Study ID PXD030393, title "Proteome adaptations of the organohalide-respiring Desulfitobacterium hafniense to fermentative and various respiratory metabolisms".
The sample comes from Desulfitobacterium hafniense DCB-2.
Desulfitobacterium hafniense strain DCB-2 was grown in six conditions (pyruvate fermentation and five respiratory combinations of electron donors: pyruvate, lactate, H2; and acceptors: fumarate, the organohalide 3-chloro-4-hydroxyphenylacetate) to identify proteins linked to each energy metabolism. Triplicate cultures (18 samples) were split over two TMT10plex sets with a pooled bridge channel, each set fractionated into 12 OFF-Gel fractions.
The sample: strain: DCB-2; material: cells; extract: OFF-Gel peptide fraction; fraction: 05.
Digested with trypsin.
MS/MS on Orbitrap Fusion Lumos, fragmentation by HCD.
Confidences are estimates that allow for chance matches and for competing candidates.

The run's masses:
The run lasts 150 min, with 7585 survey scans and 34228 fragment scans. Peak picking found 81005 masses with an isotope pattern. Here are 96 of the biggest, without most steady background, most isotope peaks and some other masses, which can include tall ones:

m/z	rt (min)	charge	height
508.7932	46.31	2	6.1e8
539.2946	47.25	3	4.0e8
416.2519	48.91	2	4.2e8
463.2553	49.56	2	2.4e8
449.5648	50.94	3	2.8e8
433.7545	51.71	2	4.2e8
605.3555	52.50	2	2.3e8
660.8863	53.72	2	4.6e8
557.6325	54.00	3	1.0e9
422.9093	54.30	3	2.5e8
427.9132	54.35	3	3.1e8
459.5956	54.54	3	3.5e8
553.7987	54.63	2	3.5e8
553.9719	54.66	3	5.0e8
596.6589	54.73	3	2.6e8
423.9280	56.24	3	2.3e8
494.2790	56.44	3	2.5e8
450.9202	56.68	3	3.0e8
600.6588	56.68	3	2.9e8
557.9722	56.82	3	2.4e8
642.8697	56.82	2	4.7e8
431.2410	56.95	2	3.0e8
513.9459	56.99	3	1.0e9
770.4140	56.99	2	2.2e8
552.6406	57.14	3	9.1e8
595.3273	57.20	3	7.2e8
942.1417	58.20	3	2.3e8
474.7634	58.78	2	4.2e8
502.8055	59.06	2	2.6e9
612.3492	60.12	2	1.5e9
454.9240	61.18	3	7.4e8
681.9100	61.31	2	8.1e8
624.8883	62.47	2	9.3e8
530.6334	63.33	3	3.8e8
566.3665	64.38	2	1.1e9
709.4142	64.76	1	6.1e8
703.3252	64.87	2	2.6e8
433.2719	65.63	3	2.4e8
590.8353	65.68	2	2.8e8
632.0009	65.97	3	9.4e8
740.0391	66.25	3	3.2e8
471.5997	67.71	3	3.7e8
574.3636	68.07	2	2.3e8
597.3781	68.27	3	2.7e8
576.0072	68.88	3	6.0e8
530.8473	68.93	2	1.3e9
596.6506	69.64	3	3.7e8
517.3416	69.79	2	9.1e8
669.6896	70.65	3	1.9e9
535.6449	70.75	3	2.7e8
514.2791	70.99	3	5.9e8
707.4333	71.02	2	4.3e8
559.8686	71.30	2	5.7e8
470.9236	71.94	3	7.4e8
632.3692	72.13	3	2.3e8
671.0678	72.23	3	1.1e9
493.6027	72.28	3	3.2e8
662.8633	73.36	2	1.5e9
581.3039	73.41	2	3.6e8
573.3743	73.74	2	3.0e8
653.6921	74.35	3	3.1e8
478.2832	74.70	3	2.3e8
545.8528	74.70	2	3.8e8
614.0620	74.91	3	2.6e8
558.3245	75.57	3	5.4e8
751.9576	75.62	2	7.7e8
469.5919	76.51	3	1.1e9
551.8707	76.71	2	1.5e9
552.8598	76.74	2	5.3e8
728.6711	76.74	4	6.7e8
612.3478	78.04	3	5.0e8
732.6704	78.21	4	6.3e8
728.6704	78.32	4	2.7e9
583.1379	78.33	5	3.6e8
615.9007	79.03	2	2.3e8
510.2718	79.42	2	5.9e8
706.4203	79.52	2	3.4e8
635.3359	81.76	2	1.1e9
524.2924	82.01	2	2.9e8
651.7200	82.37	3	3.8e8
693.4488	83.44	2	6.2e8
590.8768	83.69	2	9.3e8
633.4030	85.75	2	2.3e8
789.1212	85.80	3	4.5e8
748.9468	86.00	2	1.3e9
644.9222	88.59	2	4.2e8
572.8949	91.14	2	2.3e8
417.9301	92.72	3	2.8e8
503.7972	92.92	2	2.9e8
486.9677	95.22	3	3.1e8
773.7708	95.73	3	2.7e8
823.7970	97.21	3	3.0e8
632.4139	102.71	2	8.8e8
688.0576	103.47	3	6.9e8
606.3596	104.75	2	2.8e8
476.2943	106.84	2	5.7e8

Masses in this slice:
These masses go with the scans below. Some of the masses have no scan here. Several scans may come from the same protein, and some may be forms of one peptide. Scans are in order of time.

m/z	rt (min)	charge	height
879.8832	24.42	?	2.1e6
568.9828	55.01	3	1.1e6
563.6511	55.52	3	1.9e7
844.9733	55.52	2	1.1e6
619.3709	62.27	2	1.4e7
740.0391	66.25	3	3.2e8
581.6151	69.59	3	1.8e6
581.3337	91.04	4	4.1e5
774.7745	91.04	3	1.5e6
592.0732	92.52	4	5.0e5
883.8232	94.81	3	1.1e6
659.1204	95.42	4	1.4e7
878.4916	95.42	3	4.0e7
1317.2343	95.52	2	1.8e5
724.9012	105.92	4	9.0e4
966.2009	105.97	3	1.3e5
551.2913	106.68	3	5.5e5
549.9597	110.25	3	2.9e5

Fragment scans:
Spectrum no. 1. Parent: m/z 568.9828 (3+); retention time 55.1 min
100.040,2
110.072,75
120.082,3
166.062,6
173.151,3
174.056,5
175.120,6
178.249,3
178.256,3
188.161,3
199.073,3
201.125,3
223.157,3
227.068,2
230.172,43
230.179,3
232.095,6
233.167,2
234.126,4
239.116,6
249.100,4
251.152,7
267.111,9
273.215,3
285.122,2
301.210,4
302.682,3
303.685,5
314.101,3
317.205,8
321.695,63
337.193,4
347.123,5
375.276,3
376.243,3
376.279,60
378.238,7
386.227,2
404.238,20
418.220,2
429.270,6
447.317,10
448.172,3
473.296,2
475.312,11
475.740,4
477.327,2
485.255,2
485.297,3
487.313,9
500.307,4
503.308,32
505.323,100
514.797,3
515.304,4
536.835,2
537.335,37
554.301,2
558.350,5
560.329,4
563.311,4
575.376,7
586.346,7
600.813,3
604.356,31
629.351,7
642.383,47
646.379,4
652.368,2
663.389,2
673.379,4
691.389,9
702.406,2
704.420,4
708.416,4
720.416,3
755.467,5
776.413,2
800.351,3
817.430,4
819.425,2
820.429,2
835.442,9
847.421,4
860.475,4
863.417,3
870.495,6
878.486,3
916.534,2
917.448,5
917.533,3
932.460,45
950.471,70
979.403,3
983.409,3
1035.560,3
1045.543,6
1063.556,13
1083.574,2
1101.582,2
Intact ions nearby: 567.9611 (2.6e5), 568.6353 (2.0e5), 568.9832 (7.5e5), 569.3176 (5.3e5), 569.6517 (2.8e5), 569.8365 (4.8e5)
Identified fragments: none
Leading candidate: no peptide assigned

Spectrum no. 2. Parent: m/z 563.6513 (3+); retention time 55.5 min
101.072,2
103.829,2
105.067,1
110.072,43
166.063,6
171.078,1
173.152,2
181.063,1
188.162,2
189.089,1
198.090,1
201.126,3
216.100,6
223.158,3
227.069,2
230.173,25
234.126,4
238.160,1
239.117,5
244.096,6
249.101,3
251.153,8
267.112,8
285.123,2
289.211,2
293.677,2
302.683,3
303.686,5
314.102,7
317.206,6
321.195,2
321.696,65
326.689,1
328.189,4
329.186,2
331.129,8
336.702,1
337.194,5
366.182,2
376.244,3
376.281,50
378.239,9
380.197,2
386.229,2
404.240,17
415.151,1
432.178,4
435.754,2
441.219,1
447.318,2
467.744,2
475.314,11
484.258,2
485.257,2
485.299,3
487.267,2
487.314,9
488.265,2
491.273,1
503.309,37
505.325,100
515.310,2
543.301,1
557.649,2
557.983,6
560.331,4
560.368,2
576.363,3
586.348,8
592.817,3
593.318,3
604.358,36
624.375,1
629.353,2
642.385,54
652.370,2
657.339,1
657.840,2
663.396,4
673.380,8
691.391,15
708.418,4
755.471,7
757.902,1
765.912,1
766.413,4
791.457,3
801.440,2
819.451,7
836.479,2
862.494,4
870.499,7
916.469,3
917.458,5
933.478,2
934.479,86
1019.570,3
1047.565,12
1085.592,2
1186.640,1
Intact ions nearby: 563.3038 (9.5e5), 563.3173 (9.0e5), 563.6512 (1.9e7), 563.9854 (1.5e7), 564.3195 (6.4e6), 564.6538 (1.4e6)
Identified fragments:
* 376.281 = y1
* 505.325 = y2
* 642.385 = y3
* 321.696 = y3++
* 755.471 = y4
* 378.239 = y4++
* 870.499 = y5
* 435.754 = y5++
* 1085.592 = y7
* 543.301 = y7++
* 1186.640 = y8
* 317.206 = b1
* 404.240 = b2
* 503.309 = b3
* 604.358 = b4
* 691.391 = b5
* 819.451 = b6
* 934.479 = b7
* 1047.565 = b8
* 592.817 = b9++
* 657.339 = b10++
* 487.314 = y2-H2O
* 624.375 = y3-H2O
* 491.273 = y6-NH3++
* 386.229 = b2-H2O
* 485.299 = b3-H2O
* 586.348 = b4-H2O
* 673.380 = b5-H2O
* 801.440 = b6-H2O
* 916.469 = b7-H2O
* 917.458 = b7-NH3
* 289.211 = a1
* 376.244 = a2
* 475.314 = a3
* 576.363 = a4
* 663.396 = a5
* 791.457 = a6
* 1019.570 = a8
* 557.649 = parent-H2O+++
* 557.983 = parent-NH3+++
* 171.078 = internal TS-H2O
* 189.089 = internal TS
* 198.090 = internal SQ-H2O
* 201.126 = internal VT
* 216.100 = internal SQ
* 223.158 = internal IH-CO
* 239.117 = internal HE-CO
* 244.096 = internal QD
* 249.101 = internal HE-H2O
* 251.153 = internal IH
* 267.112 = internal HE
* 331.129 = internal SQD
* 366.182 = internal DIH
* 380.197 = internal IHE
* 432.178 = internal TSQD
* 101.072 = imm(Q)
* 110.072 = imm(H)
* 230.173 = cleaved tag
* 593.318 = b9++ M+1
* 657.840 = b10++ M+1
Leading candidate: [+229.1629]-SSVTSQDIHEK[+229.1629]
Conf.: 99%

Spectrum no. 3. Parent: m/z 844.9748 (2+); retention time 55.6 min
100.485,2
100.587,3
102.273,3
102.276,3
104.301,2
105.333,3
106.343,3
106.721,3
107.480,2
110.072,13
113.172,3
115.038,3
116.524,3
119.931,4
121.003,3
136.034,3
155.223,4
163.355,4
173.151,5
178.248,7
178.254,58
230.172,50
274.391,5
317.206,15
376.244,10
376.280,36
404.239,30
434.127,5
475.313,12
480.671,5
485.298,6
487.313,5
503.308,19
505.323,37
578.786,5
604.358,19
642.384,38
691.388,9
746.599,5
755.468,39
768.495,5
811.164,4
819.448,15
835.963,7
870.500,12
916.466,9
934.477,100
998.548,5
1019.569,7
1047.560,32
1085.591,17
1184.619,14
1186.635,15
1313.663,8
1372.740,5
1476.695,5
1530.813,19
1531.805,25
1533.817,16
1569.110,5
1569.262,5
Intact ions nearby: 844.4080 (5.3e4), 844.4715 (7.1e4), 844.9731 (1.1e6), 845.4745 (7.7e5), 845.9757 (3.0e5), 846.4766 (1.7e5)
The same neutral mass as scan 2, at another charge and at about the same time. Recurring here: that scan's b8, y1, y2, y3, y4, y5, y7 and y8.
Identified fragments:
* 376.280 = y1
* 505.323 = y2
* 642.384 = y3
* 755.468 = y4
* 870.500 = y5
* 998.548 = y6
* 1085.591 = y7
* 1186.635 = y8
* 1372.740 = y10
* 317.206 = b1
* 404.239 = b2
* 503.308 = b3
* 604.358 = b4
* 691.388 = b5
* 819.448 = b6
* 934.477 = b7
* 1047.560 = b8
* 1184.619 = b9
* 1313.663 = b10
* 487.313 = y2-H2O
* 485.298 = b3-H2O
* 916.466 = b7-H2O
* 376.244 = a2
* 475.313 = a3
* 1019.569 = a8
* 835.963 = parent-H2O++
* 110.072 = imm(H)
* 230.172 = cleaved tag
Leading candidate: [+229.1629]-SSVTSQDIHEK[+229.1629]
Conf.: 99%

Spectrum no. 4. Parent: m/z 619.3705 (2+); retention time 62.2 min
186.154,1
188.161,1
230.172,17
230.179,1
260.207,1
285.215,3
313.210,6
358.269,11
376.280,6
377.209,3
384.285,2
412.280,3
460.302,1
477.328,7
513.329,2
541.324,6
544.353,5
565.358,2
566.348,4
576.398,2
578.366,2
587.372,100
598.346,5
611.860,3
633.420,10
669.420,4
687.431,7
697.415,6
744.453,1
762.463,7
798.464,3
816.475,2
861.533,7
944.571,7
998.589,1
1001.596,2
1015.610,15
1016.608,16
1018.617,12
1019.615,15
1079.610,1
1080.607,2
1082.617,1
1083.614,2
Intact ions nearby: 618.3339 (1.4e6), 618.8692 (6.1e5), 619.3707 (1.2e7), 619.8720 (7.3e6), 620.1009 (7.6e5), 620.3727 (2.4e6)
Identified fragments:
* 376.280 = y1
* 477.328 = y2
* 576.398 = y3
* 633.420 = y4
* 762.463 = y5
* 861.533 = y6
* 377.209 = b1
* 358.269 = y1-H2O
* 460.302 = y2-NH3
* 744.453 = y5-H2O
* 412.280 = b2-CH4SO
* 541.324 = b3-CH4SO
* 598.346 = b4-CH4SO
* 697.415 = b5-CH4SO
* 798.464 = b6-CH4SO
* 587.372 = parent-CH4SO++
* 230.172 = cleaved tag
Leading candidate: [+229.1629]-M[+15.9949]VEGVTK[+229.1629]
Conf.: 90%

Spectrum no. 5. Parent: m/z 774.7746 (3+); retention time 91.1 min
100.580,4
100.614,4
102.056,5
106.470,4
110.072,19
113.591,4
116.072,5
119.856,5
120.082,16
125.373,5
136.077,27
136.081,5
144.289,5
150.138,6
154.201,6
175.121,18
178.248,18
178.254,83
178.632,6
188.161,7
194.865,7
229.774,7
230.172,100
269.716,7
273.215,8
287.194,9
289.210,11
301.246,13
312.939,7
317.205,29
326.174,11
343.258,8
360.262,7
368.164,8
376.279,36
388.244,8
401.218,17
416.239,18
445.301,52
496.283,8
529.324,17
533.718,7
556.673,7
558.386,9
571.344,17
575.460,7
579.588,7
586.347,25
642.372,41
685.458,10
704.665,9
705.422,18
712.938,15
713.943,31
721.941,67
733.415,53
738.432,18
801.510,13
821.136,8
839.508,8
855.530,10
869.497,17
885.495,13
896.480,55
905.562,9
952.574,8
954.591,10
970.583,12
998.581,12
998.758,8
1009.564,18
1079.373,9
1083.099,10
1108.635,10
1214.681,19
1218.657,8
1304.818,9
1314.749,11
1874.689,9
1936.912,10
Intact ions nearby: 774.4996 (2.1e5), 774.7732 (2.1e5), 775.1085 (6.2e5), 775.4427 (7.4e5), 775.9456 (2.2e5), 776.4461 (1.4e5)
Identified fragments:
* 175.121 = y1
* 401.218 = y3
* 855.530 = y5
* 1214.681 = y9
* 287.194 = b1
* 416.239 = b2
* 529.324 = b3
* 586.347 = b4
* 733.415 = b5
* 896.480 = b6
* 1009.564 = b7
* 1108.635 = b8
* 388.244 = a2
* 705.422 = a5
* 368.164 = internal GFY
* 102.056 = imm(E)
* 120.082 = imm(F)
* 136.077 = imm(Y)
* 230.172 = cleaved tag
Leading candidate: [+229.1629]-GELGFYIVSNGTPK[+229.1629]PER
Conf.: 99%

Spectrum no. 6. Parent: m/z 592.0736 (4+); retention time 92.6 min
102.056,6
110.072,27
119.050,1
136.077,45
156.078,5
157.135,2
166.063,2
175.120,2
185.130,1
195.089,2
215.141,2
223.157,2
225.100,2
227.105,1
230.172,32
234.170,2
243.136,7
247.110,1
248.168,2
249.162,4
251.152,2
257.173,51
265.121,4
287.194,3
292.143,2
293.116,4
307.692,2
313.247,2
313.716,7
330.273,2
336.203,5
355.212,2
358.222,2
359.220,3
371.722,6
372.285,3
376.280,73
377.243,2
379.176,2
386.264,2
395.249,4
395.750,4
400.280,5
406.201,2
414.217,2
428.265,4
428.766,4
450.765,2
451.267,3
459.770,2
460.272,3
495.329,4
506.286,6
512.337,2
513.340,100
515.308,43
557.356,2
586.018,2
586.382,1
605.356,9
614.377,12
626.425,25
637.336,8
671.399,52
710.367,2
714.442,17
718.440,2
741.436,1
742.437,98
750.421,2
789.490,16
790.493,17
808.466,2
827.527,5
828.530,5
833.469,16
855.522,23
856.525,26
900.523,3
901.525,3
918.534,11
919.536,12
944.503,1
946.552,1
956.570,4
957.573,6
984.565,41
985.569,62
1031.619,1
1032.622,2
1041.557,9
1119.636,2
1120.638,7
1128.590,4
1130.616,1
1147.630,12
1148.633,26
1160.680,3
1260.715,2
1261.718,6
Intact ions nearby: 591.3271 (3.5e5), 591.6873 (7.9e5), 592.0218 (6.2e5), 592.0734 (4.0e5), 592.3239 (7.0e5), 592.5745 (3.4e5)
Identified fragments:
* 175.120 = y1
* 637.336 = y5
* 750.421 = y6
* 944.503 = y8
* 1041.557 = y9
* 1128.590 = y10
* 710.367 = y13++
* 377.243 = b1
* 506.286 = b2
* 605.356 = b3
* 718.440 = b4
* 833.469 = b5
* 946.552 = b6
* 102.056 = imm(E)
* 110.072 = imm(H)
* 136.077 = imm(Y)
* 230.172 = cleaved tag
Leading candidate: [+229.1629]-FEVIDIPGHSPGHIGLYER
Conf.: 90%
Likely interfering peptide: [+229.1629]-GLDVGAIEYIHK[+229.1629] (3+, m/z 591.69): y1 376.280, b2 400.280, y2 513.340, b3 515.308, b4 614.377, y3 626.425, b5 671.399, b6 742.437, y4 789.490, b7 855.522, y5 918.534, b8 984.565, y6 1031.619, b9 1147.630, b10 1260.715

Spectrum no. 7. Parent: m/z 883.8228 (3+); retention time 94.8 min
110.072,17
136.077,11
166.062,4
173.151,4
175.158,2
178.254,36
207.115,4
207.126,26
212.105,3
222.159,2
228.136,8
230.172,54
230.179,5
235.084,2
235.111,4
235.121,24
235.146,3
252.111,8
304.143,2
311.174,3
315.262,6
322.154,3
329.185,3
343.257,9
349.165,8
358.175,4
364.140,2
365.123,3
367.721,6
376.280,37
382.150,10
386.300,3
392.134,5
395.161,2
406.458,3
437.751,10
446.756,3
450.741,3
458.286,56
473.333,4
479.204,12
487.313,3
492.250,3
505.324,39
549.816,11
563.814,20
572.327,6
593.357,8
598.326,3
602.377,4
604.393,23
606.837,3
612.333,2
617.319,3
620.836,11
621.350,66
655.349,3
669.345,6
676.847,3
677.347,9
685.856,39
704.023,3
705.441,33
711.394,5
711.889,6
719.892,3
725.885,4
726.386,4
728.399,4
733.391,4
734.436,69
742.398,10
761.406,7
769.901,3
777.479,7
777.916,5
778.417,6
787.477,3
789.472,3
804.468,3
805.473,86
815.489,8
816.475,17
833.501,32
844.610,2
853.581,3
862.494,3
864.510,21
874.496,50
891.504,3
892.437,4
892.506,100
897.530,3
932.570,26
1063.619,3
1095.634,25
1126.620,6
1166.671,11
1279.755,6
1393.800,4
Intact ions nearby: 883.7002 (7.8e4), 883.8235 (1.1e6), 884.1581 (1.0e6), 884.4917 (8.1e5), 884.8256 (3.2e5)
Identified fragments: none
Leading candidate: none found

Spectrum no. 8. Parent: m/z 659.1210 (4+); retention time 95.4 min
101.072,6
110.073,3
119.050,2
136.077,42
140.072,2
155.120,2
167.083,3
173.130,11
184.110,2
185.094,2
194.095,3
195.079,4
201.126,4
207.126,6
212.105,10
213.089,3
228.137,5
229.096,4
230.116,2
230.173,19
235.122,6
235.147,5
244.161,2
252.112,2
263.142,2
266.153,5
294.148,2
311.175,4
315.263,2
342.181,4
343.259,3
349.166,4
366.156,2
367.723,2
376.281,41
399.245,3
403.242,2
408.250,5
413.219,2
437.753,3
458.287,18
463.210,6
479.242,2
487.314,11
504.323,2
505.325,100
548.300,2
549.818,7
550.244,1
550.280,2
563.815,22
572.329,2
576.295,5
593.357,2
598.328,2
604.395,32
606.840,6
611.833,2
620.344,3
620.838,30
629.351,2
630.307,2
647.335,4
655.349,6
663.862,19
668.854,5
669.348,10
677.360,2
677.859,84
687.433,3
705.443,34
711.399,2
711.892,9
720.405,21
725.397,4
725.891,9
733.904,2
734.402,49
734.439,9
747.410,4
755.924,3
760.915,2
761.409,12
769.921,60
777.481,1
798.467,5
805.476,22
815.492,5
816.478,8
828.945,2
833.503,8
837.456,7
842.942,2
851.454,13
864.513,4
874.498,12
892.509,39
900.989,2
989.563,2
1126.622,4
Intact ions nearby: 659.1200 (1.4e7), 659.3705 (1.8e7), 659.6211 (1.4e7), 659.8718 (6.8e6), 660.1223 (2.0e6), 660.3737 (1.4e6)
Identified fragments:
* 376.281 = y1
* 505.325 = y2
* 604.395 = y3
* 705.443 = y4
* 833.503 = y5
* 343.259 = b1
* 458.287 = b2
* 734.439 = b4
* 805.476 = b5
* 892.509 = b6
* 989.563 = b7
* 1126.622 = b8
* 563.815 = b8++
* 620.838 = b9++
* 677.859 = b10++
* 734.402 = b11++
* 769.921 = b12++
* 851.454 = b13++
* 900.989 = b14++
* 487.314 = y2-H2O
* 244.161 = y2-H2O++
* 687.433 = y4-H2O
* 815.492 = y5-H2O
* 816.478 = y5-NH3
* 408.250 = y5-H2O++
* 874.498 = b6-H2O
* 611.833 = b9-H2O++
* 668.854 = b10-H2O++
* 669.348 = b10-NH3++
* 725.397 = b11-H2O++
* 725.891 = b11-NH3++
* 760.915 = b12-H2O++
* 761.409 = b12-NH3++
* 842.942 = b13-NH3++
* 315.263 = a1
* 593.357 = a3
* 777.481 = a5
* 864.513 = a6
* 167.083 = internal SP-H2O
* 173.130 = internal TV-CO
* 185.094 = internal SP
* 201.126 = internal TV
* 207.126 = internal PH-CO
* 212.105 = internal QT-H2O
* 228.137 = internal NL
* 229.096 = internal NN
* 230.116 = internal QT
* 235.122 = internal PH
* 235.147 = internal YV-CO
* 252.112 = internal HN
* 263.142 = internal YV
* 342.181 = internal NNL
* 349.166 = internal PHN
* 366.156 = internal HNN
* 413.219 = internal NNLA
* 463.210 = internal PHNN
* 479.242 = internal HNNL
* 576.295 = internal PHNNL
* 647.335 = internal PHNNLA
* 101.072 = imm(Q)
* 110.073 = imm(H)
* 136.077 = imm(Y)
* 230.173 = cleaved tag
Leading candidate: [+229.1629]-LDYLASPHNNLAYVQTVEK[+229.1629]
Conf.: 99%

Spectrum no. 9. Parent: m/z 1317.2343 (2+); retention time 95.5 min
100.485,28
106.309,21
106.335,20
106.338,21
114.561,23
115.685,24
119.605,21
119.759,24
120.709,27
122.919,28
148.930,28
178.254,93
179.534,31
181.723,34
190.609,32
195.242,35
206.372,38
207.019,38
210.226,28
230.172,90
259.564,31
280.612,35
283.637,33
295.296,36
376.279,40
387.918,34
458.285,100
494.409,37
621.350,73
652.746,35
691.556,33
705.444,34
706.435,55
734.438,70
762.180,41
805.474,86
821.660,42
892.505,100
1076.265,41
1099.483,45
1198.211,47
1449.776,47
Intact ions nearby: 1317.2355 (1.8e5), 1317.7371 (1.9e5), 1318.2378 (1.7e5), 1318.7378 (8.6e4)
Same neutral mass as scan 8, in a different charge state and at about the same time. The peaks in common include scan 8's b2, b4, b5, b6, y1 and y4.
Identified fragments:
* 376.279 = y1
* 705.444 = y4
* 458.285 = b2
* 621.350 = b3
* 734.438 = b4
* 805.474 = b5
* 892.505 = b6
* 1449.776 = b11-H2O
* 230.172 = cleaved tag
Leading candidate: [+229.1629]-LDYLASPHNNLAYVQTVEK[+229.1629]
Conf.: 90%

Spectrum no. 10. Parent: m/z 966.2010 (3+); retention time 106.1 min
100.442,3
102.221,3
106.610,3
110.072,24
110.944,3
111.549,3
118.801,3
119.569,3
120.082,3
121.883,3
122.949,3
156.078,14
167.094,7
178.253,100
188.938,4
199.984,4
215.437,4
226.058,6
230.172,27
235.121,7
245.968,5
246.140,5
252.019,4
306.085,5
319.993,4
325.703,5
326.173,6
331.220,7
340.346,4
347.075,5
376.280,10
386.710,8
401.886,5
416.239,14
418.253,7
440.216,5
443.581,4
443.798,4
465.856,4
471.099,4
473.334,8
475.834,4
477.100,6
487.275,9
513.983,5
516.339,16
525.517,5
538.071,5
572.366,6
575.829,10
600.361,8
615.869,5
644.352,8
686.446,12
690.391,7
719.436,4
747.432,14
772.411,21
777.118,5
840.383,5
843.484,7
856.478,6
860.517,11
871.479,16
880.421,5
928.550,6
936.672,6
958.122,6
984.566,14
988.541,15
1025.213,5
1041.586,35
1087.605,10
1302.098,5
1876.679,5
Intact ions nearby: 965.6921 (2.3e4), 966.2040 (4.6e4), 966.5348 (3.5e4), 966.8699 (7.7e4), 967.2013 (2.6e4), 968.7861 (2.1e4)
Identified fragments:
* 376.280 = y1
* 331.220 = b1
* 418.253 = b2
* 644.352 = b4
* 772.411 = b5
* 871.479 = b6
* 984.566 = b7
* 1041.586 = b8
* 516.339 = y3-CH4SO
* 686.446 = y5-CH4SO
* 928.550 = y7-CH4SO
* 843.484 = a6
* 110.072 = imm(H)
* 230.172 = cleaved tag
Leading candidate: [+229.1629]-TSPEQVLGHLSEGLNLNQGIGM[+15.9949]K[+229.1629]
Conf.: 90%

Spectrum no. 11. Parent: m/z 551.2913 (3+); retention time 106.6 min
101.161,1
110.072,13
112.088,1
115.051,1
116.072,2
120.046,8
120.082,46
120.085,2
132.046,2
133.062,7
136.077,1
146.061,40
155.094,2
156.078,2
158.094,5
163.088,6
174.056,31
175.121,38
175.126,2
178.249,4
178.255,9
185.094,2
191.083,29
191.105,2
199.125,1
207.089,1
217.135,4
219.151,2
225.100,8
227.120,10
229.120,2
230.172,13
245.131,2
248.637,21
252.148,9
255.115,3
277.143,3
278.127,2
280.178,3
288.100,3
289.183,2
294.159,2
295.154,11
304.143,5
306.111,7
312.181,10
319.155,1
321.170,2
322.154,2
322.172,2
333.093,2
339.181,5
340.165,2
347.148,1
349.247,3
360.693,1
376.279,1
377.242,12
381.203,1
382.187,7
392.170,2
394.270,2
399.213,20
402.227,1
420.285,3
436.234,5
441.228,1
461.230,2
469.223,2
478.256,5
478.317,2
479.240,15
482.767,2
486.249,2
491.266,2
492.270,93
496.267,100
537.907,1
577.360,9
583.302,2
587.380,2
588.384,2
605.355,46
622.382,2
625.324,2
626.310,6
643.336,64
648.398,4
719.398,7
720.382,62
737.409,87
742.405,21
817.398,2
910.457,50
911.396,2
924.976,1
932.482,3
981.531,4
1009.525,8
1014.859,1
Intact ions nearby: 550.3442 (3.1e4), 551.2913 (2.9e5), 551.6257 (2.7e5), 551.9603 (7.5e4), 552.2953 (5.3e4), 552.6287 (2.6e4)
Identified fragments:
* 175.121 = y1
* 312.181 = y2
* 399.213 = y3
* 496.267 = y4
* 248.637 = y4++
* 643.336 = y5
* 322.172 = y5++
* 742.405 = y6
* 932.482 = y7
* 377.242 = b1
* 492.270 = b2
* 605.355 = b3
* 720.382 = b4
* 910.457 = b5
* 1009.525 = b6
* 158.094 = y1-NH3
* 295.154 = y2-NH3
* 381.203 = y3-H2O
* 382.187 = y3-NH3
* 191.105 = y3-H2O++
* 478.256 = y4-H2O
* 479.240 = y4-NH3
* 625.324 = y5-H2O
* 626.310 = y5-NH3
* 349.247 = a1
* 577.360 = a3
* 981.531 = a6
* 185.094 = internal PS
* 207.089 = internal SH-H2O
* 217.135 = internal FP-CO
* 225.100 = internal SH
* 229.120 = internal DI
* 245.131 = internal FP
* 304.143 = internal PSH-H2O
* 306.111 = internal DW[+3.9949]
* 322.154 = internal PSH
* 469.223 = internal FPSH
* 110.072 = imm(H)
* 112.088 = imm(R-NH3)
* 120.082 = imm(F)
* 230.172 = cleaved tag
Leading candidate: [+229.1629]-FDIDW[+3.9949]VFPSHR
Conf.: 90%

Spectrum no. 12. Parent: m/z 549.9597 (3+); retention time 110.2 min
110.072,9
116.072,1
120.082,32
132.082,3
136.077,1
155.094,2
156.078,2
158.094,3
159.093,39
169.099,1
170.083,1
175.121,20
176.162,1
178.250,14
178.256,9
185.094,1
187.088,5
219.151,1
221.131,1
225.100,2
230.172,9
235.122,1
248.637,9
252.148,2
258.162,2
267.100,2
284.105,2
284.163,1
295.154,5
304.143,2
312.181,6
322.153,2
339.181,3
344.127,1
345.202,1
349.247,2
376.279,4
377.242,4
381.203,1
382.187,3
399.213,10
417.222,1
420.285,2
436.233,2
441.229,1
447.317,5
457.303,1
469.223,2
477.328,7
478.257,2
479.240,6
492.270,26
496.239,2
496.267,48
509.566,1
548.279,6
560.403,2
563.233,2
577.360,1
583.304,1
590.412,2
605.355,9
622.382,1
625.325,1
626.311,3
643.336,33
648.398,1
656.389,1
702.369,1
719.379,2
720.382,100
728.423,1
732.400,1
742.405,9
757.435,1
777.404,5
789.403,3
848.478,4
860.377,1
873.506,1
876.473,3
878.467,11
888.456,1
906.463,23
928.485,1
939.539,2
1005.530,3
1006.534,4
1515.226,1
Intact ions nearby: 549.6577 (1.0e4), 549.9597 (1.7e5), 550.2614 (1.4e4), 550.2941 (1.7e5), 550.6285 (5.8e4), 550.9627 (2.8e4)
Compared with scan 11, this peptide measures about 3.99 Da lighter. Recurring here: scan 11's b4, y1, y2, y3, y4, y4++, y5 and y6. Moved by the same mass: that scan's b5 to 906.463, b6 to 1005.530, y7 to 928.485.
Identified fragments:
* 175.121 = y1
* 312.181 = y2
* 399.213 = y3
* 496.267 = y4
* 248.637 = y4++
* 643.336 = y5
* 742.405 = y6
* 928.485 = y7
* 377.242 = b1
* 492.270 = b2
* 605.355 = b3
* 720.382 = b4
* 906.463 = b5
* 1005.530 = b6
* 158.094 = y1-NH3
* 295.154 = y2-NH3
* 381.203 = y3-H2O
* 382.187 = y3-NH3
* 478.257 = y4-H2O
* 479.240 = y4-NH3
* 625.325 = y5-H2O
* 626.311 = y5-NH3
* 702.369 = b4-H2O
* 888.456 = b5-H2O
* 349.247 = a1
* 577.360 = a3
* 878.467 = a5
* 185.094 = internal PS
* 225.100 = internal SH
* 304.143 = internal PSH-H2O
* 322.153 = internal PSH
* 469.223 = internal FPSH
* 110.072 = imm(H)
* 120.082 = imm(F)
* 159.093 = imm(W)
* 230.172 = cleaved tag
* 1006.534 = b6 M+1
Leading candidate: [+229.1629]-FDIDWVFPSHR
Conf.: 99%

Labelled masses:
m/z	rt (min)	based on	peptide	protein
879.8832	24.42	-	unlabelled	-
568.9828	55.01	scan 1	unlabelled	-
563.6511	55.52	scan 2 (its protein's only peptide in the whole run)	[+229.1629]-SSVTSQDIHEK[+229.1629]	tmk (rests on one peptide)
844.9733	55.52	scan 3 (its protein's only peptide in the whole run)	[+229.1629]-SSVTSQDIHEK[+229.1629]	tmk (rests on one peptide)
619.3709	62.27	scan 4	[+229.1629]-M[+15.9949]VEGVTK[+229.1629]	rplF
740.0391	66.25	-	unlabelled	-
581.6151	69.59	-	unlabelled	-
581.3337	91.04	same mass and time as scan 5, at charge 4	[+229.1629]-GELGFYIVSNGTPK[+229.1629]PER	nuoD
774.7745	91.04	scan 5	[+229.1629]-GELGFYIVSNGTPK[+229.1629]PER	nuoD
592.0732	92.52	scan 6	[+229.1629]-FEVIDIPGHSPGHIGLYER	Beta-lactamase domain protein (B8FZL7)
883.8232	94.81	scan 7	unlabelled	-
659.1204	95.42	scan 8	[+229.1629]-LDYLASPHNNLAYVQTVEK[+229.1629]	nuoD
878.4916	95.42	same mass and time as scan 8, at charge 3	[+229.1629]-LDYLASPHNNLAYVQTVEK[+229.1629]	nuoD
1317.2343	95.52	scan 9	[+229.1629]-LDYLASPHNNLAYVQTVEK[+229.1629]	nuoD
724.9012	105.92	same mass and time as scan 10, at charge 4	[+229.1629]-TSPEQVLGHLSEGLNLNQGIGM[+15.9949]K[+229.1629]	Beta-lactamase domain protein (B8FZL7)
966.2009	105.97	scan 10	[+229.1629]-TSPEQVLGHLSEGLNLNQGIGM[+15.9949]K[+229.1629]	Beta-lactamase domain protein (B8FZL7)
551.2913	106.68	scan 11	[+229.1629]-FDIDW[+3.9949]VFPSHR	Beta-lactamase domain protein (B8FZL7)
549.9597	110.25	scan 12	[+229.1629]-FDIDWVFPSHR	Beta-lactamase domain protein (B8FZL7)

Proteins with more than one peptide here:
- Scans 5, 8 and 9: 2 peptides of NADH-quinone oxidoreductase subunit D (nuoD, Q24UB8). These scans cover residues 71-89 and 312-328 of its 370 residues.
- Scans 6, 10, 11 and 12: 3 peptides of Beta-lactamase domain protein (Dhaf_1031, B8FZL7). These scans cover residues 105-127, 158-176 and 218-228 of its 323 residues.